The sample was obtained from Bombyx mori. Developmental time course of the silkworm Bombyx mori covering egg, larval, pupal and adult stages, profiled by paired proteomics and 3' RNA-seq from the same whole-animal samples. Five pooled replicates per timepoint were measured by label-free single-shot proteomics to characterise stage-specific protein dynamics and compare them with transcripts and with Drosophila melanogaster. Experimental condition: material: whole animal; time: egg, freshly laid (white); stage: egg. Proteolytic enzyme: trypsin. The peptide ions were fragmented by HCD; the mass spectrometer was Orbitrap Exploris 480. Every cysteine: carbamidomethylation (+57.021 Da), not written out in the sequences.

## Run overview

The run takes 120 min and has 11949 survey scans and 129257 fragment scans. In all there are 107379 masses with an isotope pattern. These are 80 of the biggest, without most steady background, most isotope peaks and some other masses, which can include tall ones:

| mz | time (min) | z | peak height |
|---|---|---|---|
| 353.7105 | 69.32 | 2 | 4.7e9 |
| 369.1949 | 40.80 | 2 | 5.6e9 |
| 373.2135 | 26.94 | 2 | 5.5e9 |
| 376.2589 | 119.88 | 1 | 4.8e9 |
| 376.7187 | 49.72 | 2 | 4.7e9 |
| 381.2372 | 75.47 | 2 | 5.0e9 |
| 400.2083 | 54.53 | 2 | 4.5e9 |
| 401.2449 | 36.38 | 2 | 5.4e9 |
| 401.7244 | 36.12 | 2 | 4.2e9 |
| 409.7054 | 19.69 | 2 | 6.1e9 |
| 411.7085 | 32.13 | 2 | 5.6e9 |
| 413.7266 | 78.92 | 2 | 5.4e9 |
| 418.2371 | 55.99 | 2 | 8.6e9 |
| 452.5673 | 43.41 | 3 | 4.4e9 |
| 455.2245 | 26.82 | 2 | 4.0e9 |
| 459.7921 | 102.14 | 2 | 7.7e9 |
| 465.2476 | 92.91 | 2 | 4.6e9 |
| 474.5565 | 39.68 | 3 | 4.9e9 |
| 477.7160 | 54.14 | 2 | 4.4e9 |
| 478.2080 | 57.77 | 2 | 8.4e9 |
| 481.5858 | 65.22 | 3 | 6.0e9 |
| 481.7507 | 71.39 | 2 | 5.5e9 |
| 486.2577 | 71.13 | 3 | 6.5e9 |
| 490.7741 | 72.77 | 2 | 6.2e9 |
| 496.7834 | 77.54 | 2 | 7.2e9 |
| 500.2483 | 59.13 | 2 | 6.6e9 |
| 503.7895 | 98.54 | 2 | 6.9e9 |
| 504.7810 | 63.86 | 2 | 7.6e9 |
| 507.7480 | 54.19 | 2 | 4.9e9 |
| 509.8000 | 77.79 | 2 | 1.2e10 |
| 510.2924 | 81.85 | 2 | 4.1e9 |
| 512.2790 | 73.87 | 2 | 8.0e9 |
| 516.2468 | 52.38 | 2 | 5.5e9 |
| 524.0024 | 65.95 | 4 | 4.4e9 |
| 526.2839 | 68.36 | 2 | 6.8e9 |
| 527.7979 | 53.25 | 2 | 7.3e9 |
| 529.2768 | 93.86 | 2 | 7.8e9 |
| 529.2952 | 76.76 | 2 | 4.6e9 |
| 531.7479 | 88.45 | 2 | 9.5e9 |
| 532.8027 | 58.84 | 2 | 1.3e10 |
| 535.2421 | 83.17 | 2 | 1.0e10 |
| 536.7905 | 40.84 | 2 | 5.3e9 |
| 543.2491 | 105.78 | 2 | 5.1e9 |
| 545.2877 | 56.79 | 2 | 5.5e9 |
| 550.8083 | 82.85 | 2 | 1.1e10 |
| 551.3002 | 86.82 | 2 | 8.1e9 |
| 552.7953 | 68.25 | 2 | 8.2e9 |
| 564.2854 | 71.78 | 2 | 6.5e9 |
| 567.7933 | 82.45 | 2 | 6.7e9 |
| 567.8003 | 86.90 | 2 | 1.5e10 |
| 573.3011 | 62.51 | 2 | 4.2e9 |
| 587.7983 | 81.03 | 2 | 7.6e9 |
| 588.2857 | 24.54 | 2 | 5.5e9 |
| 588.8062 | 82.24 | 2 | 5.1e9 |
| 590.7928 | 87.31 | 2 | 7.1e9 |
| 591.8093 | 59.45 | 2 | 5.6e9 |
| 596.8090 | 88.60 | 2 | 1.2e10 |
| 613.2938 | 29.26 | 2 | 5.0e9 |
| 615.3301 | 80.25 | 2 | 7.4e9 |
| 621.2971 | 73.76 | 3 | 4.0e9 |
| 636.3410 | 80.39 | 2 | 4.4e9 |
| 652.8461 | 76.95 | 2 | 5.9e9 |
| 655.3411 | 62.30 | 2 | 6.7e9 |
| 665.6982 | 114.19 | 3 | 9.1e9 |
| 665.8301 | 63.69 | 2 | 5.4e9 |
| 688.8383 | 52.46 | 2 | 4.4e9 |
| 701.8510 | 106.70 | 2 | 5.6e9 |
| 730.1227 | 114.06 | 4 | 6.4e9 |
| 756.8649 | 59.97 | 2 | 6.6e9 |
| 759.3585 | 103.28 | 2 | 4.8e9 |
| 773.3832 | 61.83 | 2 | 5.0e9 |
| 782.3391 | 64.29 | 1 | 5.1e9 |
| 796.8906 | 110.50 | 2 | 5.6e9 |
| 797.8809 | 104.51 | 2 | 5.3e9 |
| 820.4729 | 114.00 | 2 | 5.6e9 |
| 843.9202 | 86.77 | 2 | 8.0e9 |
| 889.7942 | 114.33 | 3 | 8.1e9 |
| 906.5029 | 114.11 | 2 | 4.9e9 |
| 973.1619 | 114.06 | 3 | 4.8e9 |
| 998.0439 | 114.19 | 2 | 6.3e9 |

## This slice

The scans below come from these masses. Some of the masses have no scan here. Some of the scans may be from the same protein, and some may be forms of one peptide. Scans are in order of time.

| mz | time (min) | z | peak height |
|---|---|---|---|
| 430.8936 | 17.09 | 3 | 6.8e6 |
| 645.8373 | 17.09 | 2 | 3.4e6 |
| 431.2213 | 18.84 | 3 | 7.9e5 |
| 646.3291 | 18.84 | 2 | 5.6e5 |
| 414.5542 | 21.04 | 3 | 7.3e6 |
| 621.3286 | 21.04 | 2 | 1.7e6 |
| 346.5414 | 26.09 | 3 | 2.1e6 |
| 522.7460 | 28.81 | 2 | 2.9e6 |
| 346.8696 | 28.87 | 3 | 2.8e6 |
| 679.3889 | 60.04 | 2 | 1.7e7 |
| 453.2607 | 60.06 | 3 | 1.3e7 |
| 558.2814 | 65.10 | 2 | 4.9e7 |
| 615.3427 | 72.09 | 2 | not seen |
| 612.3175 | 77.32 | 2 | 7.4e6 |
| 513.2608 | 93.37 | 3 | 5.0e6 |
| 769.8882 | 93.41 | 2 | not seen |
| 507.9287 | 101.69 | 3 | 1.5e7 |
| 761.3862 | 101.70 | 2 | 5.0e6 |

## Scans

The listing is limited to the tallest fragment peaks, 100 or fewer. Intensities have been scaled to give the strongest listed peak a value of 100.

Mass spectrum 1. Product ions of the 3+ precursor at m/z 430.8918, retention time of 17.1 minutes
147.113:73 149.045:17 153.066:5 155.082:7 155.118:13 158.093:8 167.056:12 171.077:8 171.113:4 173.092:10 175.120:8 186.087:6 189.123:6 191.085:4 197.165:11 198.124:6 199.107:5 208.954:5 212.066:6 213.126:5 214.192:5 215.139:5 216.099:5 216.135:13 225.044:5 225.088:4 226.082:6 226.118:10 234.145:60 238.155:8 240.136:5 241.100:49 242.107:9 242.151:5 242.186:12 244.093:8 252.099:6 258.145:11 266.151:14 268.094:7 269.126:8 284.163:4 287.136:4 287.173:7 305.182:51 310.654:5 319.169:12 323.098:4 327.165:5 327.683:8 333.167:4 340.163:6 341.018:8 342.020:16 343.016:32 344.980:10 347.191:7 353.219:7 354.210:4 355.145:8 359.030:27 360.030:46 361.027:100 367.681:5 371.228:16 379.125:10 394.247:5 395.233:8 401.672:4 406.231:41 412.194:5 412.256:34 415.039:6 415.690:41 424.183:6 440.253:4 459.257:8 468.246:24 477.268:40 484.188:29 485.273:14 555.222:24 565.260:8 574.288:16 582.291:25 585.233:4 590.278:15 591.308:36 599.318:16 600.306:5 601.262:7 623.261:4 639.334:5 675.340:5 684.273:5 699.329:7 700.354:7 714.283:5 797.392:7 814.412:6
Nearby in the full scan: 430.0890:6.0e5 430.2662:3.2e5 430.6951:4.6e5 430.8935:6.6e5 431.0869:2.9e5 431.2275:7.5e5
Candidates:
  KLENNTNATASK [99%]
Source protein: FK506-binding protein (FKBP45, Q4JI71)
Peak identities: y1 at 147.113 | a2 at 214.192 | y2-H2O at 216.135 | y2 at 234.145 | b2 at 242.186 | TNA-H2O internal at 269.126 | TNA internal at 287.136 | y3-H2O at 287.173 | y3 at 305.182 | b3-H2O at 353.219 | b3 at 371.228 | y4 at 406.231 | y5-H2O at 459.257 | b4-NH3 at 468.246 | y5 at 477.268 | b4 at 485.273 | y6-NH3 at 574.288 | b5-NH3 at 582.291 | y6 at 591.308 | b5 at 599.318 | y7-NH3 at 675.340 | b6 at 700.354 | b7-NH3 at 797.392 | b7 at 814.412

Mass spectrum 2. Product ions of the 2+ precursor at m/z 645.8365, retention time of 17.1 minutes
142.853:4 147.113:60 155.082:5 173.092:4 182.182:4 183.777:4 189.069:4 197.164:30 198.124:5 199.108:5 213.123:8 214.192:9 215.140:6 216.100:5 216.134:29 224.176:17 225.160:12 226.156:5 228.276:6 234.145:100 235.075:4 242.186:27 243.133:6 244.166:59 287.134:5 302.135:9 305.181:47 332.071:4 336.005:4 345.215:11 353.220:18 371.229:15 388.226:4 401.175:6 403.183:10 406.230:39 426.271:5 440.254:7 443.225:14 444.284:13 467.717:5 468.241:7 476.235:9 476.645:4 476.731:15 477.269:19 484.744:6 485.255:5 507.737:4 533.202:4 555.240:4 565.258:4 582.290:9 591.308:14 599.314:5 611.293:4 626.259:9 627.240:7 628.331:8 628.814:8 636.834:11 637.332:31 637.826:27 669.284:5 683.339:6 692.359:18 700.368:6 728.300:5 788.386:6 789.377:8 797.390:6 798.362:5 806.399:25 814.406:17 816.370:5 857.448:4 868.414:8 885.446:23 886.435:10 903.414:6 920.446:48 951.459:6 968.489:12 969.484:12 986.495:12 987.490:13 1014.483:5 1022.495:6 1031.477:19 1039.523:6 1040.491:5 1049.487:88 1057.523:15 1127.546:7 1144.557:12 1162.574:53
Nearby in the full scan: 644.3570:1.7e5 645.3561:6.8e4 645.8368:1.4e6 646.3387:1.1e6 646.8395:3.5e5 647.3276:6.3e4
The same neutral mass as scan 1, in a different charge state and at about the same time. The peaks in common include scan 1's b6, b7, y1, y2, y3, y4, y5 and y6.
Candidates:
  KLENNTNATASK [99%]
Source protein: FK506-binding protein (FKBP45, Q4JI71)
Peak identities: y1 at 147.113 | AT-H2O internal at 155.082 | AT internal at 173.092 | a2 at 214.192 | LE-CO internal at 215.140 | NT internal at 216.100 | y2-H2O at 216.134 | b2-H2O at 224.176 | b2-NH3 at 225.160 | y2 at 234.145 | b2 at 242.186 | LE internal at 243.133 | TNA internal at 287.134 | y3 at 305.181 | b3-H2O at 353.220 | b3 at 371.229 | y4-H2O at 388.226 | NTNA internal at 401.175 | y4 at 406.230 | b8^2 at 443.225 | b4-NH3 at 468.241 | y5 at 477.269 | b9-H2O^2 at 484.744 | b5-NH3 at 582.290 | y6 at 591.308 | b5 at 599.314 | p-H2O^2 at 636.834 | p-NH3^2 at 637.332 | b6-NH3 at 683.339 | y7 at 692.359 | b6 at 700.368 | y8-H2O at 788.386 | y8-NH3 at 789.377 | b7-NH3 at 797.390 | y8 at 806.399 | b7 at 814.406 | a8 at 857.448 | b8-NH3 at 868.414 | b8 at 885.446 | y9-NH3 at 903.414 | y9 at 920.446 | b9-H2O at 968.489 | b9-H2O M+1 at 969.484 | b9 at 986.495 | b9 M+1 at 987.490 | y10-H2O at 1031.477 | b10-H2O at 1039.523 | b10-NH3 at 1040.491 | y10 at 1049.487 | b10 at 1057.523 | b11-NH3 at 1127.546 | b11 at 1144.557 | y11 at 1162.574

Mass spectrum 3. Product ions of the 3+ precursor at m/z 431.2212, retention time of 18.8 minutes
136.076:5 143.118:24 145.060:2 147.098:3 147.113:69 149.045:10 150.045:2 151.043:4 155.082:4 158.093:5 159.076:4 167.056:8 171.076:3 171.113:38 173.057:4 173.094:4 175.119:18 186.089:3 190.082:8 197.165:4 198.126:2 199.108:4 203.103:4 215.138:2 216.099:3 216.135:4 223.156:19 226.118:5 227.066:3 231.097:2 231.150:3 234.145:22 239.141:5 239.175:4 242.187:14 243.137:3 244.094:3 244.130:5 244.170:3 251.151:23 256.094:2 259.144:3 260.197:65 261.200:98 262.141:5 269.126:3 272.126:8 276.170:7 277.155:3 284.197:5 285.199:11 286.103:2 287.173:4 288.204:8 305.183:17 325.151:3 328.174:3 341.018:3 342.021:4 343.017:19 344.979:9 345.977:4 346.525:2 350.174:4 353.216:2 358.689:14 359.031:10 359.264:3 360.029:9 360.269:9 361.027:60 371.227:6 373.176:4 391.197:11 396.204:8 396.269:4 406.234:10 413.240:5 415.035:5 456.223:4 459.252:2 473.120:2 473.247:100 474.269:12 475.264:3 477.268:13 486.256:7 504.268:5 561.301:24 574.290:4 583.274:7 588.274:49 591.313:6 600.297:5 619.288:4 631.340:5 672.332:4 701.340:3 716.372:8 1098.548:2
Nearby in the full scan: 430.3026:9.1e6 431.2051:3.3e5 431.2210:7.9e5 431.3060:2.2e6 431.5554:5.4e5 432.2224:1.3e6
Relative to scan 2, this peptide measures about 0.98 Da heavier. The peaks in common include that scan's b2, b3, y1, y2, y3, y4, y5 and y6. Moved by the same mass: scan 2's b5 to 600.297, b6 to 701.340.
Candidates:
  KLEN(deam)NTNATASK [85%]
  KLENN(deam)TNATASK [10%]
These differ only in where the modification sits.
Source protein: FK506-binding protein (FKBP45, Q4JI71)
Peak identities, assuming the first: y1 at 147.113 | y2-H2O at 216.135 | y2 at 234.145 | y5^2 at 239.141 | b2 at 242.187 | y3-H2O at 287.173 | y3 at 305.183 | b3-H2O at 353.216 | b3 at 371.227 | y4 at 406.234 | y5-H2O at 459.252 | y5 at 477.268 | b4 at 486.256 | y6-NH3 at 574.290 | b5-NH3 at 583.274 | y6 at 591.313 | b5 at 600.297 | b6 at 701.340

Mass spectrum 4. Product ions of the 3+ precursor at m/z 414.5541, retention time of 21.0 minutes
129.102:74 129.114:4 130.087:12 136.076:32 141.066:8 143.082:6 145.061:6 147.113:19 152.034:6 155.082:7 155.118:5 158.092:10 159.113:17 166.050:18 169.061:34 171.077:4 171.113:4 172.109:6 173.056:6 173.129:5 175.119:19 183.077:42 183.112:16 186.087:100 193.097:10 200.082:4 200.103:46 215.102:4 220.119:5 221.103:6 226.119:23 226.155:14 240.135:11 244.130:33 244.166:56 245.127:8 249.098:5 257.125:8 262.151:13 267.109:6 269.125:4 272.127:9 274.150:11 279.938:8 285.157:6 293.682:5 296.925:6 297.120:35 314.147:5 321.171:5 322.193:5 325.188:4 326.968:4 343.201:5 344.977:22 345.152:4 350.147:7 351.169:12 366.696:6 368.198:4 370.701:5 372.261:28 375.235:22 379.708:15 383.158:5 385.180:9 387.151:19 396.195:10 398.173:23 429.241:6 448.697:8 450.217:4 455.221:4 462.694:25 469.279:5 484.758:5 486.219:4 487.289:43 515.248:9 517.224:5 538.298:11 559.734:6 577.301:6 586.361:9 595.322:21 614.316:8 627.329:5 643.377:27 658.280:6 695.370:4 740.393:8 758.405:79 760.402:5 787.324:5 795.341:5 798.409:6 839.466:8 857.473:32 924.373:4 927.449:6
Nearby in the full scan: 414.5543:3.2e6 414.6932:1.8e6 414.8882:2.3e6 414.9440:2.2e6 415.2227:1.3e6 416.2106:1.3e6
Candidates:
  AQGQVN(deam)GVDKPK [99%]
Source protein: FK506-binding protein (FKBP45, Q4JI71)
Peak identities: y1-H2O at 129.102 | y1-NH3 at 130.087 | y1 at 147.113 | a2 at 172.109 | b2-NH3 at 183.077 | b2 at 200.103 | y2-H2O at 226.155 | y2 at 244.166 | b3 at 257.125 | VN(deam)G internal at 272.127 | GQV internal at 285.157 | y5^2 at 293.682 | QGQ internal at 314.147 | y6^2 at 322.193 | VDK internal at 343.201 | y7-H2O^2 at 370.701 | y3 at 372.261 | y7^2 at 379.708 | b4 at 385.180 | N(deam)GVD internal at 387.151 | y8^2 at 429.241 | y4-H2O at 469.279 | y9-NH3^2 at 484.758 | y4 at 487.289 | y11-NH3^2 at 577.301 | y5 at 586.361 | y6 at 643.377 | y7-H2O at 740.393 | y7 at 758.405 | y8-H2O at 839.466 | y8 at 857.473

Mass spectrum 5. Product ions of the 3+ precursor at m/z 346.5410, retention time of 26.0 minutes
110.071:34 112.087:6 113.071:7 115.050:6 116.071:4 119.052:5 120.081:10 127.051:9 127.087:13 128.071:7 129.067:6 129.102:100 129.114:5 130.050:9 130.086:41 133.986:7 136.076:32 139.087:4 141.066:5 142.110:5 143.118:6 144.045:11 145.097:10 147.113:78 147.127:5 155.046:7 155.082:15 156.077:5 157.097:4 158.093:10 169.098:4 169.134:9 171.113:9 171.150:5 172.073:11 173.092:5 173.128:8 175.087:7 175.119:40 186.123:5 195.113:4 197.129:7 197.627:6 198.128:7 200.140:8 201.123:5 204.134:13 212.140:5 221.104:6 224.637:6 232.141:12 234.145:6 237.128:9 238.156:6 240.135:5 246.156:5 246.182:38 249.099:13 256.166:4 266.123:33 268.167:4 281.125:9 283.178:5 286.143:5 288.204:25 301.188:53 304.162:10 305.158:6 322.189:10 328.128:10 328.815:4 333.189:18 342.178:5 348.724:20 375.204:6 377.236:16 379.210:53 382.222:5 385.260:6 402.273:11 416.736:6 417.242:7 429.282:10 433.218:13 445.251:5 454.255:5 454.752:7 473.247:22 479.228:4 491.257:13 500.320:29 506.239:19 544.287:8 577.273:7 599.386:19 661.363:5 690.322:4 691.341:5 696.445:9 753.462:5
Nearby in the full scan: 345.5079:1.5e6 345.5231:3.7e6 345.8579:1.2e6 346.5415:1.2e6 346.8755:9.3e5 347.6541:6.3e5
Candidates:
  LGNGPVAKPGK [99%]
Source protein: FK506-binding protein (FKBP45, Q4JI71)
Peak identities: y1-H2O at 129.102 | y1-NH3 at 130.086 | a2 at 143.118 | y1 at 147.113 | b2 at 171.113 | y2-H2O at 186.123 | y2 at 204.134 | PVA internal at 268.167 | y3-H2O at 283.178 | y3 at 301.188 | b4 at 342.178 | y7^2 at 348.724 | y8^2 at 377.236 | y4 at 429.282 | y10-NH3^2 at 454.255 | y5 at 500.320 | y6 at 599.386 | y7 at 696.445 | y8 at 753.462

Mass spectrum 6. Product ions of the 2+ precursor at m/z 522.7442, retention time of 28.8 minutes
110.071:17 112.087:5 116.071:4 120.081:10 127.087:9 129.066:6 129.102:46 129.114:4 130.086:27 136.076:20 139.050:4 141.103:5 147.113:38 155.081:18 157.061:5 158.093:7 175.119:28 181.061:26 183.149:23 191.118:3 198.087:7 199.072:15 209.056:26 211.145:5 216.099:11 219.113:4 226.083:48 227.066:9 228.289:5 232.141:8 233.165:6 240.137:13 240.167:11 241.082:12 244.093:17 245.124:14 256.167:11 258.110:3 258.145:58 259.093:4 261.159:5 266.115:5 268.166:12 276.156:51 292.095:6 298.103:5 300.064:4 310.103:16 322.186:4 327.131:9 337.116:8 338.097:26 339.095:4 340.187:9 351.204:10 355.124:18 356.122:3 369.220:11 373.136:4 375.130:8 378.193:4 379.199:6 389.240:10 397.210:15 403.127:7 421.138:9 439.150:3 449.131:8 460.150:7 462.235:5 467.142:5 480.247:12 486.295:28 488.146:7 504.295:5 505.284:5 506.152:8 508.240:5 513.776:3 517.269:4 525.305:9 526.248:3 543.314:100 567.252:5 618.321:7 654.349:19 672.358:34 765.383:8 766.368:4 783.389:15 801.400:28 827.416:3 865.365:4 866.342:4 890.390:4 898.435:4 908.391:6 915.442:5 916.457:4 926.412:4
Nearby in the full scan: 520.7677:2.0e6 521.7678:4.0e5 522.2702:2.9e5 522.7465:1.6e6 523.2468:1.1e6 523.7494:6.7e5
Candidates:
  ENEEGPIEK [99%]
Source protein: FK506-binding protein (FKBP45, Q4JI71)
Peak identities: GP-CO internal at 127.087 | y1-H2O at 129.102 | y1-NH3 at 130.086 | y1 at 147.113 | GP internal at 155.081 | PI-CO internal at 183.149 | PI internal at 211.145 | a2 at 216.099 | b2-H2O at 226.083 | b2-NH3 at 227.066 | EE-H2O internal at 241.082 | b2 at 244.093 | y2-H2O at 258.145 | EE internal at 259.093 | GPI internal at 268.166 | y2 at 276.156 | PIE internal at 340.187 | b3-H2O at 355.124 | b3 at 373.136 | y3 at 389.240 | EGPI internal at 397.210 | y4 at 486.295 | y5-H2O at 525.305 | y5 at 543.314 | y6-H2O at 654.349 | y6 at 672.358 | y7-H2O at 783.389 | y7 at 801.400 | y8 at 915.442

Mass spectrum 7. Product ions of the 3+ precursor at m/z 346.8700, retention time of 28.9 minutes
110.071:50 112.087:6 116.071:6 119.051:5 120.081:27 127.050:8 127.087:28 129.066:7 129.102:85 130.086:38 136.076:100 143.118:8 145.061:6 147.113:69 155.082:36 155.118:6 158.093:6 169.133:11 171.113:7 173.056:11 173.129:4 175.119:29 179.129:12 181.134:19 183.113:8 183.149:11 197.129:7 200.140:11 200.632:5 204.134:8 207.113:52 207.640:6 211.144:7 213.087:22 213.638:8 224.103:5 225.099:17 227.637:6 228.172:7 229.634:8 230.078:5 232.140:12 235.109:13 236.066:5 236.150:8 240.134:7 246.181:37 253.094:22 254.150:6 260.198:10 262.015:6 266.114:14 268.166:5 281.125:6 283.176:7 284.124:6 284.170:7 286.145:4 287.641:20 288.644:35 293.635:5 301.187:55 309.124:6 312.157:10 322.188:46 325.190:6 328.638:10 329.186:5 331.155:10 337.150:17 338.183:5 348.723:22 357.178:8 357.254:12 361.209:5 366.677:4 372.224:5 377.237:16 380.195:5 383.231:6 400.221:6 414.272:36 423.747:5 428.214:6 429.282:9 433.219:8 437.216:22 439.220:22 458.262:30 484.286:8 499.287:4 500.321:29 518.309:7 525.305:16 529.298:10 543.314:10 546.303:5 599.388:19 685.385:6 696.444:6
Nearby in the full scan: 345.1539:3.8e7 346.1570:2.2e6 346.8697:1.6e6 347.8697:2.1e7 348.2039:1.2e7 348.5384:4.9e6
Relative to scan 5, this peptide measures about 0.99 Da heavier. Recurring here: that scan's y2, y3, y4, y5, y6, y7, y7^2 and y8^2.
Candidates:
  LGN(deam)GPVAKPGK [98%]
Source protein: FK506-binding protein (FKBP45, Q4JI71)
Peak identities: y1-H2O at 129.102 | y1-NH3 at 130.086 | a2 at 143.118 | y1 at 147.113 | b2 at 171.113 | y2 at 204.134 | y3-H2O at 283.176 | b3 at 286.145 | y3 at 301.187 | y7^2 at 348.723 | y8^2 at 377.237 | y4 at 429.282 | y5 at 500.321 | y6 at 599.388 | y7 at 696.444

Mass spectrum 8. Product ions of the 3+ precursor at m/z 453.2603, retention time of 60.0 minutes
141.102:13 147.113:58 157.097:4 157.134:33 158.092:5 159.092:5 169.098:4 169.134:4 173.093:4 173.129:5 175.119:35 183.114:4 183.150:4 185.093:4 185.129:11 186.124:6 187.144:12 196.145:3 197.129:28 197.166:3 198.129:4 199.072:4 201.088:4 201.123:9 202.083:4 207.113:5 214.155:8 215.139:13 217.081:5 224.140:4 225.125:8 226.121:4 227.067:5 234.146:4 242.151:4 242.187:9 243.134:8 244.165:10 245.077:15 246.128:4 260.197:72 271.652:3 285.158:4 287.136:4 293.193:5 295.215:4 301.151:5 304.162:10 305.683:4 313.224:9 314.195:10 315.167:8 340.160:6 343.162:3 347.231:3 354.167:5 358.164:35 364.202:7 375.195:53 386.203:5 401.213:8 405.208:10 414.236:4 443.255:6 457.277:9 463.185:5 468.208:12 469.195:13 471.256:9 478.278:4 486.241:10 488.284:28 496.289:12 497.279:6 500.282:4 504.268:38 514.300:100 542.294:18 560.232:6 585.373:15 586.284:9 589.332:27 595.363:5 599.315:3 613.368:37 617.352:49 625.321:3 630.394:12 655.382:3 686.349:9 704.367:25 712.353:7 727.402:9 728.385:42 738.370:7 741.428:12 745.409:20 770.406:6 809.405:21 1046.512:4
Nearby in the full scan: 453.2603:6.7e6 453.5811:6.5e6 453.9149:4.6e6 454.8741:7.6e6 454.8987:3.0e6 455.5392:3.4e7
Candidates:
  KALSGGVQIEDLK [99%]
Source protein: FK506-binding protein (FKBP45, Q4JI71)
Peak identities: y1 at 147.113 | GV internal at 157.097 | AL-CO internal at 157.134 | LS-CO internal at 173.129 | b2-NH3 at 183.114 | AL internal at 185.129 | LS internal at 201.123 | SGG internal at 202.083 | QI-CO internal at 214.155 | IE-CO internal at 215.139 | ED-CO internal at 217.081 | IE-H2O internal at 225.125 | ED-H2O internal at 227.067 | QI internal at 242.151 | y2-H2O at 242.187 | IE internal at 243.134 | ED internal at 245.077 | y2 at 260.197 | GVQ internal at 285.158 | b3-H2O at 295.215 | SGGV internal at 301.151 | b3 at 313.224 | LSGG internal at 315.167 | IED internal at 358.164 | y6-H2O^2 at 364.202 | b5 at 457.277 | y9-NH3^2 at 471.256 | b6-H2O at 496.289 | y4 at 504.268 | b6 at 514.300 | a7 at 585.373 | b7-H2O at 595.363 | b7 at 613.368 | y5 at 617.352 | y6-H2O at 727.402 | y6-NH3 at 728.385 | b8 at 741.428 | y6 at 745.409

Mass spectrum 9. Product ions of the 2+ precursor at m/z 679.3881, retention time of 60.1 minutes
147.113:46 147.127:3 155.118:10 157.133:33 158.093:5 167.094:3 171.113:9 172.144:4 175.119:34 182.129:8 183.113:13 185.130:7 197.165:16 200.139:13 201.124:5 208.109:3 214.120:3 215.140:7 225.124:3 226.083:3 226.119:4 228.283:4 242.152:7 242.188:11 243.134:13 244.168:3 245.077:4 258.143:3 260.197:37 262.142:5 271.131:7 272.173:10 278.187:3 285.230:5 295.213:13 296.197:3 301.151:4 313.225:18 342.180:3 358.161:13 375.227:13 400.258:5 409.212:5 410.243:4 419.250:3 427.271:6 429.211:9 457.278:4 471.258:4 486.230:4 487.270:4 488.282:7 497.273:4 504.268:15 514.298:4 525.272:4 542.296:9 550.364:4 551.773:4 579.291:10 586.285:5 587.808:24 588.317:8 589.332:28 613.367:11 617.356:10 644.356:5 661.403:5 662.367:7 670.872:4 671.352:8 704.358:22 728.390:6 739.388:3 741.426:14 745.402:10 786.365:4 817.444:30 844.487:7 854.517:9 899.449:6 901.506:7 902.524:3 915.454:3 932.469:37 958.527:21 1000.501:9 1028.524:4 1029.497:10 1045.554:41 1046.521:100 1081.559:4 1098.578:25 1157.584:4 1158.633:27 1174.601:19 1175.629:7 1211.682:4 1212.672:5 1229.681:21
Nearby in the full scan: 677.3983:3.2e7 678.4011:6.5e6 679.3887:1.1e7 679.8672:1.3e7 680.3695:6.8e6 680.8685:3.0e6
Same neutral mass as scan 8, at another charge and at about the same time. Recurring here: scan 8's b6, b7, b8, y1, y2, y4, y5 and y6.
Candidates:
  KALSGGVQIEDLK [99%]
Source protein: FK506-binding protein (FKBP45, Q4JI71)
Peak identities: y1 at 147.113 | a2 at 172.144 | b2-H2O at 182.129 | b2-NH3 at 183.113 | b2 at 200.139 | GGV internal at 214.120 | y2-H2O at 242.188 | y2 at 260.197 | a3 at 285.230 | b3-H2O at 295.213 | b3-NH3 at 296.197 | SGGV internal at 301.151 | b3 at 313.225 | GGVQ internal at 342.180 | IED internal at 358.161 | y3 at 375.227 | b4 at 400.258 | b9-NH3^2 at 419.250 | b5 at 457.278 | y9-NH3^2 at 471.258 | b6-NH3 at 497.273 | y4 at 504.268 | b6 at 514.298 | b7 at 613.367 | y5 at 617.356 | p-NH3^2 at 670.872 | y6-NH3 at 728.390 | b8 at 741.426 | y6 at 745.402 | y7 at 844.487 | b9 at 854.517 | y8 at 901.506 | y9 at 958.527 | y10-NH3 at 1028.524 | y10 at 1045.554 | b11-NH3 at 1081.559 | b11 at 1098.578 | y11 at 1158.633 | b12 at 1211.682 | y12 at 1229.681

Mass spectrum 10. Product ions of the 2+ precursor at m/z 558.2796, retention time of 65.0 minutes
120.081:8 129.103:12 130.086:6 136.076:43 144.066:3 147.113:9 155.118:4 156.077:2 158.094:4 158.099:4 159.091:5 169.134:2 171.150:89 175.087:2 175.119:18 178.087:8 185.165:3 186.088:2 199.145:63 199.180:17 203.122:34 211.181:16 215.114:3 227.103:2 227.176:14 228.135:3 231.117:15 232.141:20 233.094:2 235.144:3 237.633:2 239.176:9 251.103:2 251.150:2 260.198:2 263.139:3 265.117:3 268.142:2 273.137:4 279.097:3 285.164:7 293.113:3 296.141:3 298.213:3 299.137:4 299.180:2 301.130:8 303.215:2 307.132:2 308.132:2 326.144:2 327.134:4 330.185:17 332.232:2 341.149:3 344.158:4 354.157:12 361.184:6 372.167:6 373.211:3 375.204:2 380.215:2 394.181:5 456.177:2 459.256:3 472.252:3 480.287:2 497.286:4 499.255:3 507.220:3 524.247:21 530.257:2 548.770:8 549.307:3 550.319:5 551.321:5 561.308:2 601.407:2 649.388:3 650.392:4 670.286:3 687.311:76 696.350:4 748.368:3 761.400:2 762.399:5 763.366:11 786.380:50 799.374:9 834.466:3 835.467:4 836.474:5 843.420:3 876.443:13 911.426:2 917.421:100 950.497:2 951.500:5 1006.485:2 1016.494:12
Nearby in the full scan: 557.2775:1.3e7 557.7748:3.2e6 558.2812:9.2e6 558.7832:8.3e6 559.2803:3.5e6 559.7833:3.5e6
Candidates:
  VVMVYYEGR [99%]
Source protein: FK506-binding protein (FKBP45, Q4JI71)
Peak identities: immonium Y at 136.076 | y1-NH3 at 158.094 | a2 at 171.150 | y1 at 175.119 | b2 at 199.145 | VM-CO internal at 203.122 | y2-NH3 at 215.114 | VM internal at 231.117 | y2 at 232.141 | VY-CO internal at 235.144 | VY internal at 263.139 | YE-CO internal at 265.117 | YE internal at 293.113 | YY-CO internal at 299.137 | YY internal at 327.134 | b3 at 330.185 | y5^2 at 344.158 | y3 at 361.184 | MVY internal at 394.181 | YYE internal at 456.177 | y4-NH3 at 507.220 | y4 at 524.247 | y5-NH3 at 670.286 | y5 at 687.311 | y6 at 786.380 | y7 at 917.421 | y8 at 1016.494

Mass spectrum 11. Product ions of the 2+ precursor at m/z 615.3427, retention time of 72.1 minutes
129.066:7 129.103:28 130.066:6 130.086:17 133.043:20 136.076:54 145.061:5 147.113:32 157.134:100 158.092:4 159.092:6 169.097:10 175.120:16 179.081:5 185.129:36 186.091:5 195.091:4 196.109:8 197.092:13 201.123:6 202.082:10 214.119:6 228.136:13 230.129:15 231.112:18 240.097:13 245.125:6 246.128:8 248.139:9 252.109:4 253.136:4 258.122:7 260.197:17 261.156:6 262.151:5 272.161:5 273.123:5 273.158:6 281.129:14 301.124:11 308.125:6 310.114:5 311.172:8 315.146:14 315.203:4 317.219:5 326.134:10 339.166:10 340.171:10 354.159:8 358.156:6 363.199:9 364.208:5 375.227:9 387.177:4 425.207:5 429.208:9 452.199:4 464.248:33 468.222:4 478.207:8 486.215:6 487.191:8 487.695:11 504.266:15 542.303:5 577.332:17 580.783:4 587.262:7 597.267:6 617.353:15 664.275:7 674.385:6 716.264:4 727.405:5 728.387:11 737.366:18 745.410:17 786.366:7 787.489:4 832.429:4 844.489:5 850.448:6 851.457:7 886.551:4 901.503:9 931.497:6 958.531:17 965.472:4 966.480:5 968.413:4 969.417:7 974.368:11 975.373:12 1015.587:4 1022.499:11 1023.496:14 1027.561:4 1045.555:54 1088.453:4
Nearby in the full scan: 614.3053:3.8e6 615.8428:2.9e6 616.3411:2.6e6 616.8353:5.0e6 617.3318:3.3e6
Against scan 8, this peptide measures about 128.09 Da lighter. Shared peaks include scan 8's y1, y2, y4, y5 and y6.
Candidates:
  ALSGGVQIEDLK [99%]
Source protein: FK506-binding protein (FKBP45, Q4JI71)
Peak identities: y1-H2O at 129.103 | y1-NH3 at 130.086 | y1 at 147.113 | a2 at 157.134 | b2 at 185.129 | SGG internal at 202.082 | GGV internal at 214.119 | y2 at 260.197 | b3 at 272.161 | b4-H2O at 311.172 | y6-H2O^2 at 364.208 | y3 at 375.227 | y4 at 504.266 | y5 at 617.353 | y6-H2O at 727.405 | y6-NH3 at 728.387 | y6 at 745.410 | y7 at 844.489 | y8 at 901.503 | y9 at 958.531 | y10 at 1045.555

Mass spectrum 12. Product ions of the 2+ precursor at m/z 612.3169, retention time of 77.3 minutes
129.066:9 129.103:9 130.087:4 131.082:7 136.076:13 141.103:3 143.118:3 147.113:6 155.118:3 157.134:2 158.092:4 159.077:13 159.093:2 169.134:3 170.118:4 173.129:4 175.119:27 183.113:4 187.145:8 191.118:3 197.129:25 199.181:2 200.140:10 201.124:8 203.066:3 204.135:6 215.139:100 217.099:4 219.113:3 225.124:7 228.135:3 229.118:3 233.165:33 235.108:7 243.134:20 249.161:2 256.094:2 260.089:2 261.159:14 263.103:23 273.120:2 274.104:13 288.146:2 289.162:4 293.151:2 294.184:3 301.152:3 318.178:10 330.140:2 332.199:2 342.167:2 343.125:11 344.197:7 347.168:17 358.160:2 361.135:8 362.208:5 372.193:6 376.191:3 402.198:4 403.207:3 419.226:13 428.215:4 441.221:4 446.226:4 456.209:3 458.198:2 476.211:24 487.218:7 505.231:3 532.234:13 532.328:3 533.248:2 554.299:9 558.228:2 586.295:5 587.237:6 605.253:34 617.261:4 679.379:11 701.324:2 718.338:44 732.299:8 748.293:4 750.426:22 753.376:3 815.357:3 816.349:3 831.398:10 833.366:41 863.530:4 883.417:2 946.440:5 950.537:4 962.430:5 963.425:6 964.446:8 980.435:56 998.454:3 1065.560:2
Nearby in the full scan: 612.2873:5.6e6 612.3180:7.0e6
Candidates:
  TGDSIAFLTNGK [99%]
Source protein: FK506-binding protein (FKBP45, Q4JI71)
Peak identities: y1-H2O at 129.103 | y1-NH3 at 130.087 | a2 at 131.082 | y1 at 147.113 | b2 at 159.077 | y2 at 204.135 | b3-H2O at 256.094 | b3 at 274.104 | y3-NH3 at 301.152 | y3 at 318.178 | b4-H2O at 343.125 | b4 at 361.135 | y4-NH3 at 402.198 | y4 at 419.226 | b5-H2O at 456.209 | y6 at 679.379 | y9 at 950.537 | y10 at 1065.560
Further peaks fit a co-eluting peptide: EIFDLEEGDR (2+), giving y1 at 175.119 | b2 at 243.134 | y3 at 347.168 | y4 at 476.211 | b4 at 505.231 | y5 at 605.253 | y6 at 718.338 | y7 at 833.366 | y8 at 980.435

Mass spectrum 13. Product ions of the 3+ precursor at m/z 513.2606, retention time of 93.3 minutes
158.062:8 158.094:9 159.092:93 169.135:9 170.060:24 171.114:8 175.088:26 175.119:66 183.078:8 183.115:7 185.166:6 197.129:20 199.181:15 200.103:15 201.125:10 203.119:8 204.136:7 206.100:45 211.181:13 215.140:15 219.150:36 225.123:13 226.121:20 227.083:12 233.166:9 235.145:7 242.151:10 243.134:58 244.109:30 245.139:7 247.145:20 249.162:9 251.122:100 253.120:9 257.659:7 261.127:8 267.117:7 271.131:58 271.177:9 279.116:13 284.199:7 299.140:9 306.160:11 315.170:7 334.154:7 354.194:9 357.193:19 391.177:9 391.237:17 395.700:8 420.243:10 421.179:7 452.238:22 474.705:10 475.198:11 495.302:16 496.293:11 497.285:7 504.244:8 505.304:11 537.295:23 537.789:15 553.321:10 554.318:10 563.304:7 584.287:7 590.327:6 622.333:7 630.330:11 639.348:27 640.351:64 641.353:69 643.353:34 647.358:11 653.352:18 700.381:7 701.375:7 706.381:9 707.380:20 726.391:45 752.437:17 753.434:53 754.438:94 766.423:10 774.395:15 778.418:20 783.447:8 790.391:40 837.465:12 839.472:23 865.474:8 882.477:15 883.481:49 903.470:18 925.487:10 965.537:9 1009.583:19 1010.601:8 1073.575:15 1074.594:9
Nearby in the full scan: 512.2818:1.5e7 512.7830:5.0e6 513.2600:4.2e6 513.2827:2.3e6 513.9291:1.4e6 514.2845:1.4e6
Candidates:
  MFWGLIM(ox)EPNKR [99%]
Source protein: FK506-binding protein (FKBP45, Q4JI71)
Peak identities: y1-NH3 at 158.094 | immonium W at 159.092 | y1 at 175.119 | a2 at 251.122 | y4^2 at 257.659 | b2 at 279.116 | GLI internal at 284.199 | WGL internal at 357.193 | FWG internal at 391.177 | y6^2 at 395.700 | y7-CH4SO^2 at 420.243 | y7^2 at 452.238 | y4-NH3 at 497.285 | y9^2 at 537.295 | y10^2 at 630.330 | y5 at 643.353 | y6-CH4SO at 726.391 | y6 at 790.391 | y7-CH4SO at 839.472 | y7 at 903.470 | y9-CH4SO at 1009.583 | y9 at 1073.575

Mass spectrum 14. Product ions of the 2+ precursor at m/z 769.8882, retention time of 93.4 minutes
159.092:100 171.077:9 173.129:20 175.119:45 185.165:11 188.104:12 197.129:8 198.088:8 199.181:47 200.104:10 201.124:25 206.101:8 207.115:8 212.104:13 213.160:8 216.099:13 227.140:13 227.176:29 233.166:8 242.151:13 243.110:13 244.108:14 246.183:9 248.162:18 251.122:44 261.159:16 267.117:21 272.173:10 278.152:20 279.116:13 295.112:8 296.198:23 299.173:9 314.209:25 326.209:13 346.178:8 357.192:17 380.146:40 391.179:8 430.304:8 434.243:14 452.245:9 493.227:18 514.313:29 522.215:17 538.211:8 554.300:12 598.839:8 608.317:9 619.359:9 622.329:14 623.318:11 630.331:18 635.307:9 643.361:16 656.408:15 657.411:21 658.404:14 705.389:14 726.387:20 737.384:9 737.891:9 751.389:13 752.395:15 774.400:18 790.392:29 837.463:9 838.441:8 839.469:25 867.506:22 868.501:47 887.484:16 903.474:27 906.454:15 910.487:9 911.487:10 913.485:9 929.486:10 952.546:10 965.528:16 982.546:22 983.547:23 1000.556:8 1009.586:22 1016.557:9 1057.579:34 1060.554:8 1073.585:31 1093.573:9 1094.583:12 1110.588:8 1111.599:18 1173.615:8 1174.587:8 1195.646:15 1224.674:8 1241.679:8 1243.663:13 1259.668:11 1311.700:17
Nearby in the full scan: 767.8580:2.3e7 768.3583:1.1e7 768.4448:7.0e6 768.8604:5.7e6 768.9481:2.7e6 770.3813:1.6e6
Candidates:
  MFWGLIM(ox)EPNKR as its M+1 isotope [99%]
Source protein: FK506-binding protein (FKBP45, Q4JI71)
Peak identities: immonium W at 159.092 | y1 at 175.119 | a2 at 251.122 | b2 at 279.116 | WGL internal at 357.192 | FWG internal at 391.179 | y7^2 at 452.245 | y4 at 514.313 | b4 at 522.215 | y10^2 at 630.331 | b5 at 635.307 | y5 at 643.361 | y6 at 790.392 | y7 at 903.474 | y9-CH4SO at 1009.586 | y8 at 1016.557 | y9 at 1073.585 | y10 at 1259.668

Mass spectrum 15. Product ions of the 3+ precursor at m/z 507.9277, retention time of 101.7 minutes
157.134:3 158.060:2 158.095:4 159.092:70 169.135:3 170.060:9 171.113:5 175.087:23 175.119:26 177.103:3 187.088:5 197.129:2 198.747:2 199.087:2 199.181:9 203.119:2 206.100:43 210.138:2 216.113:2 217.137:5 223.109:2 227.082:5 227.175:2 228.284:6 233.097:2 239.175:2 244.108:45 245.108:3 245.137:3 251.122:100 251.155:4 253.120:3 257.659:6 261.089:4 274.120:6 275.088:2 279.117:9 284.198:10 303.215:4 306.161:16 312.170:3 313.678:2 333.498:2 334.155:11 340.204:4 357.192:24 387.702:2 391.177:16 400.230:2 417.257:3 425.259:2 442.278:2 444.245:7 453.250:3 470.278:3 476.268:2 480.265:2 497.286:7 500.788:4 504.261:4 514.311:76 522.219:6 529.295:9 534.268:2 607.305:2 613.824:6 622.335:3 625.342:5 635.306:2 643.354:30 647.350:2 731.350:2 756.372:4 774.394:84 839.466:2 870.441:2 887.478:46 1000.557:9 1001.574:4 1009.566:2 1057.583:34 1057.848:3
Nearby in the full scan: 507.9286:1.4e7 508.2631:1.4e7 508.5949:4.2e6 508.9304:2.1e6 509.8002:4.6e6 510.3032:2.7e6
Against scan 13, this peptide measures about 16.00 Da lighter. Shared peaks include scan 13's b2, y1, y4^2 and y5. Moved by the same mass, divided by the ion's charge: that scan's y6 to 774.394, y6^2 to 387.702, y7 to 887.478, y7^2 to 444.245, y9 to 1057.583.
Candidates:
  MFWGLIMEPNKR [99%]
Source protein: FK506-binding protein (FKBP45, Q4JI71)
Peak identities: y1-NH3 at 158.095 | immonium W at 159.092 | GL internal at 171.113 | y1 at 175.119 | LI-CO internal at 199.181 | WG-CO internal at 216.113 | LI internal at 227.175 | ME-CO internal at 233.097 | WG internal at 244.108 | a2 at 251.122 | y4^2 at 257.659 | ME internal at 261.089 | b2 at 279.117 | GLI internal at 284.198 | y2 at 303.215 | FW-CO internal at 306.161 | FW internal at 334.155 | WGL internal at 357.192 | y6^2 at 387.702 | FWG internal at 391.177 | y3-NH3 at 400.230 | y3 at 417.257 | y7^2 at 444.245 | WGLI internal at 470.278 | y4-NH3 at 497.286 | y8^2 at 500.788 | FWGL internal at 504.261 | y4 at 514.311 | b4 at 522.219 | y9^2 at 529.295 | a5 at 607.305 | y10-NH3^2 at 613.824 | y10^2 at 622.335 | y5-H2O at 625.342 | b5 at 635.306 | y5 at 643.354 | y6 at 774.394 | y7 at 887.478 | y8 at 1000.557 | y9 at 1057.583

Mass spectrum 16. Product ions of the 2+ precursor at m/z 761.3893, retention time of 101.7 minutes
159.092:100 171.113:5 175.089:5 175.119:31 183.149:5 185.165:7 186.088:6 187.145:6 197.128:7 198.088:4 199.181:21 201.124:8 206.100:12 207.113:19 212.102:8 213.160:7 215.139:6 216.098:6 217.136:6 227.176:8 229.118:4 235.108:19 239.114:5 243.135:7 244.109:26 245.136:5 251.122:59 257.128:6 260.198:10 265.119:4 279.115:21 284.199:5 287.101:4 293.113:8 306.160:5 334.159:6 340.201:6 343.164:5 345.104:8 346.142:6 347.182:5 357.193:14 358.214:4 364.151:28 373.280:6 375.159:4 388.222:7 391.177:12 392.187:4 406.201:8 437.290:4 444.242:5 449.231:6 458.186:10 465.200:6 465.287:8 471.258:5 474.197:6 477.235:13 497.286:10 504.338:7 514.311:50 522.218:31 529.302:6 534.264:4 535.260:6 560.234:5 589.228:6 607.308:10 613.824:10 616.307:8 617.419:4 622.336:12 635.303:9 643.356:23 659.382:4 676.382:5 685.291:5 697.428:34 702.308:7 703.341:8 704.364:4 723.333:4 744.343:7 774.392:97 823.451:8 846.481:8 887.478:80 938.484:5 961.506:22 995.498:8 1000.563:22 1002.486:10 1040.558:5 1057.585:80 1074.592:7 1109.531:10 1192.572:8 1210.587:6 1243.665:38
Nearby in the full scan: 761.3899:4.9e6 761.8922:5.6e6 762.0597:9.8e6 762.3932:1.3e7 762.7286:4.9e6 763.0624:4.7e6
Same neutral mass as scan 15, at another charge and at about the same time. The peaks in common include scan 15's y4, y5, y6, y7, y7^2, y8, y9 and y10^2.
Candidates:
  MFWGLIMEPNKR [99%]
Source protein: FK506-binding protein (FKBP45, Q4JI71)
Peak identities: immonium W at 159.092 | GL internal at 171.113 | y1 at 175.119 | LI-CO internal at 199.181 | PN internal at 212.102 | LI internal at 227.176 | WG internal at 244.109 | a2 at 251.122 | b2 at 279.115 | GLI internal at 284.199 | FW-CO internal at 306.160 | FW internal at 334.159 | PNK internal at 340.201 | WGL internal at 357.193 | LIM internal at 358.214 | FWG internal at 391.177 | y7^2 at 444.242 | b3 at 465.200 | y4-NH3 at 497.286 | y4 at 514.311 | b4 at 522.218 | a5 at 607.308 | y10-NH3^2 at 613.824 | y10^2 at 622.336 | b5 at 635.303 | y5 at 643.356 | y6 at 774.392 | y7 at 887.478 | y8 at 1000.563 | y9-NH3 at 1040.558 | y9 at 1057.585 | y10 at 1243.665

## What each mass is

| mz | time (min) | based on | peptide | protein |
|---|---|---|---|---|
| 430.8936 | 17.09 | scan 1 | KLENNTNATASK | FKBP45 |
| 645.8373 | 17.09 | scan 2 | KLENNTNATASK | FKBP45 |
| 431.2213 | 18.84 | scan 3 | KLEN(deam)NTNATASK (site uncertain) | FKBP45 |
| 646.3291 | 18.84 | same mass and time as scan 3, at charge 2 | KLEN(deam)NTNATASK (site uncertain) | FKBP45 |
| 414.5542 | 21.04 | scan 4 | AQGQVN(deam)GVDKPK | FKBP45 |
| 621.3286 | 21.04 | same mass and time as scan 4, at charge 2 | AQGQVN(deam)GVDKPK | FKBP45 |
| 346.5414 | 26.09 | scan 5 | LGNGPVAKPGK | FKBP45 |
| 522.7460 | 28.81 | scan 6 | ENEEGPIEK | FKBP45 |
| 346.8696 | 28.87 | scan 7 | LGN(deam)GPVAKPGK | FKBP45 |
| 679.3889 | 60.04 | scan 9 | KALSGGVQIEDLK | FKBP45 |
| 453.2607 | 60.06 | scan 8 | KALSGGVQIEDLK | FKBP45 |
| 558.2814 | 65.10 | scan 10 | VVMVYYEGR | FKBP45 |
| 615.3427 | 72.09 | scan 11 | ALSGGVQIEDLK | FKBP45 |
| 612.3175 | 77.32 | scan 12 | TGDSIAFLTNGK | FKBP45 |
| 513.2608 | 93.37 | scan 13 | MFWGLIM(ox)EPNKR | FKBP45 |
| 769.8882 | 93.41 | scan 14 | MFWGLIM(ox)EPNKR as its M+1 isotope | FKBP45 |
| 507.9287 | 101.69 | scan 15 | MFWGLIMEPNKR | FKBP45 |
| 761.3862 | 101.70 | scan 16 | MFWGLIMEPNKR | FKBP45 |

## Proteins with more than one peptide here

- Scans 1, 2, 3, 4, 5, 6, 7, 8, 9, 10, 11, 12, 13, 14, 15 and 16: 9 peptides of FK506-binding protein (FKBP45, Q4JI71). These scans cover residues 1-12, 70-81, 121-132, 250-261, 280-288 and 292-324 of its 402 residues.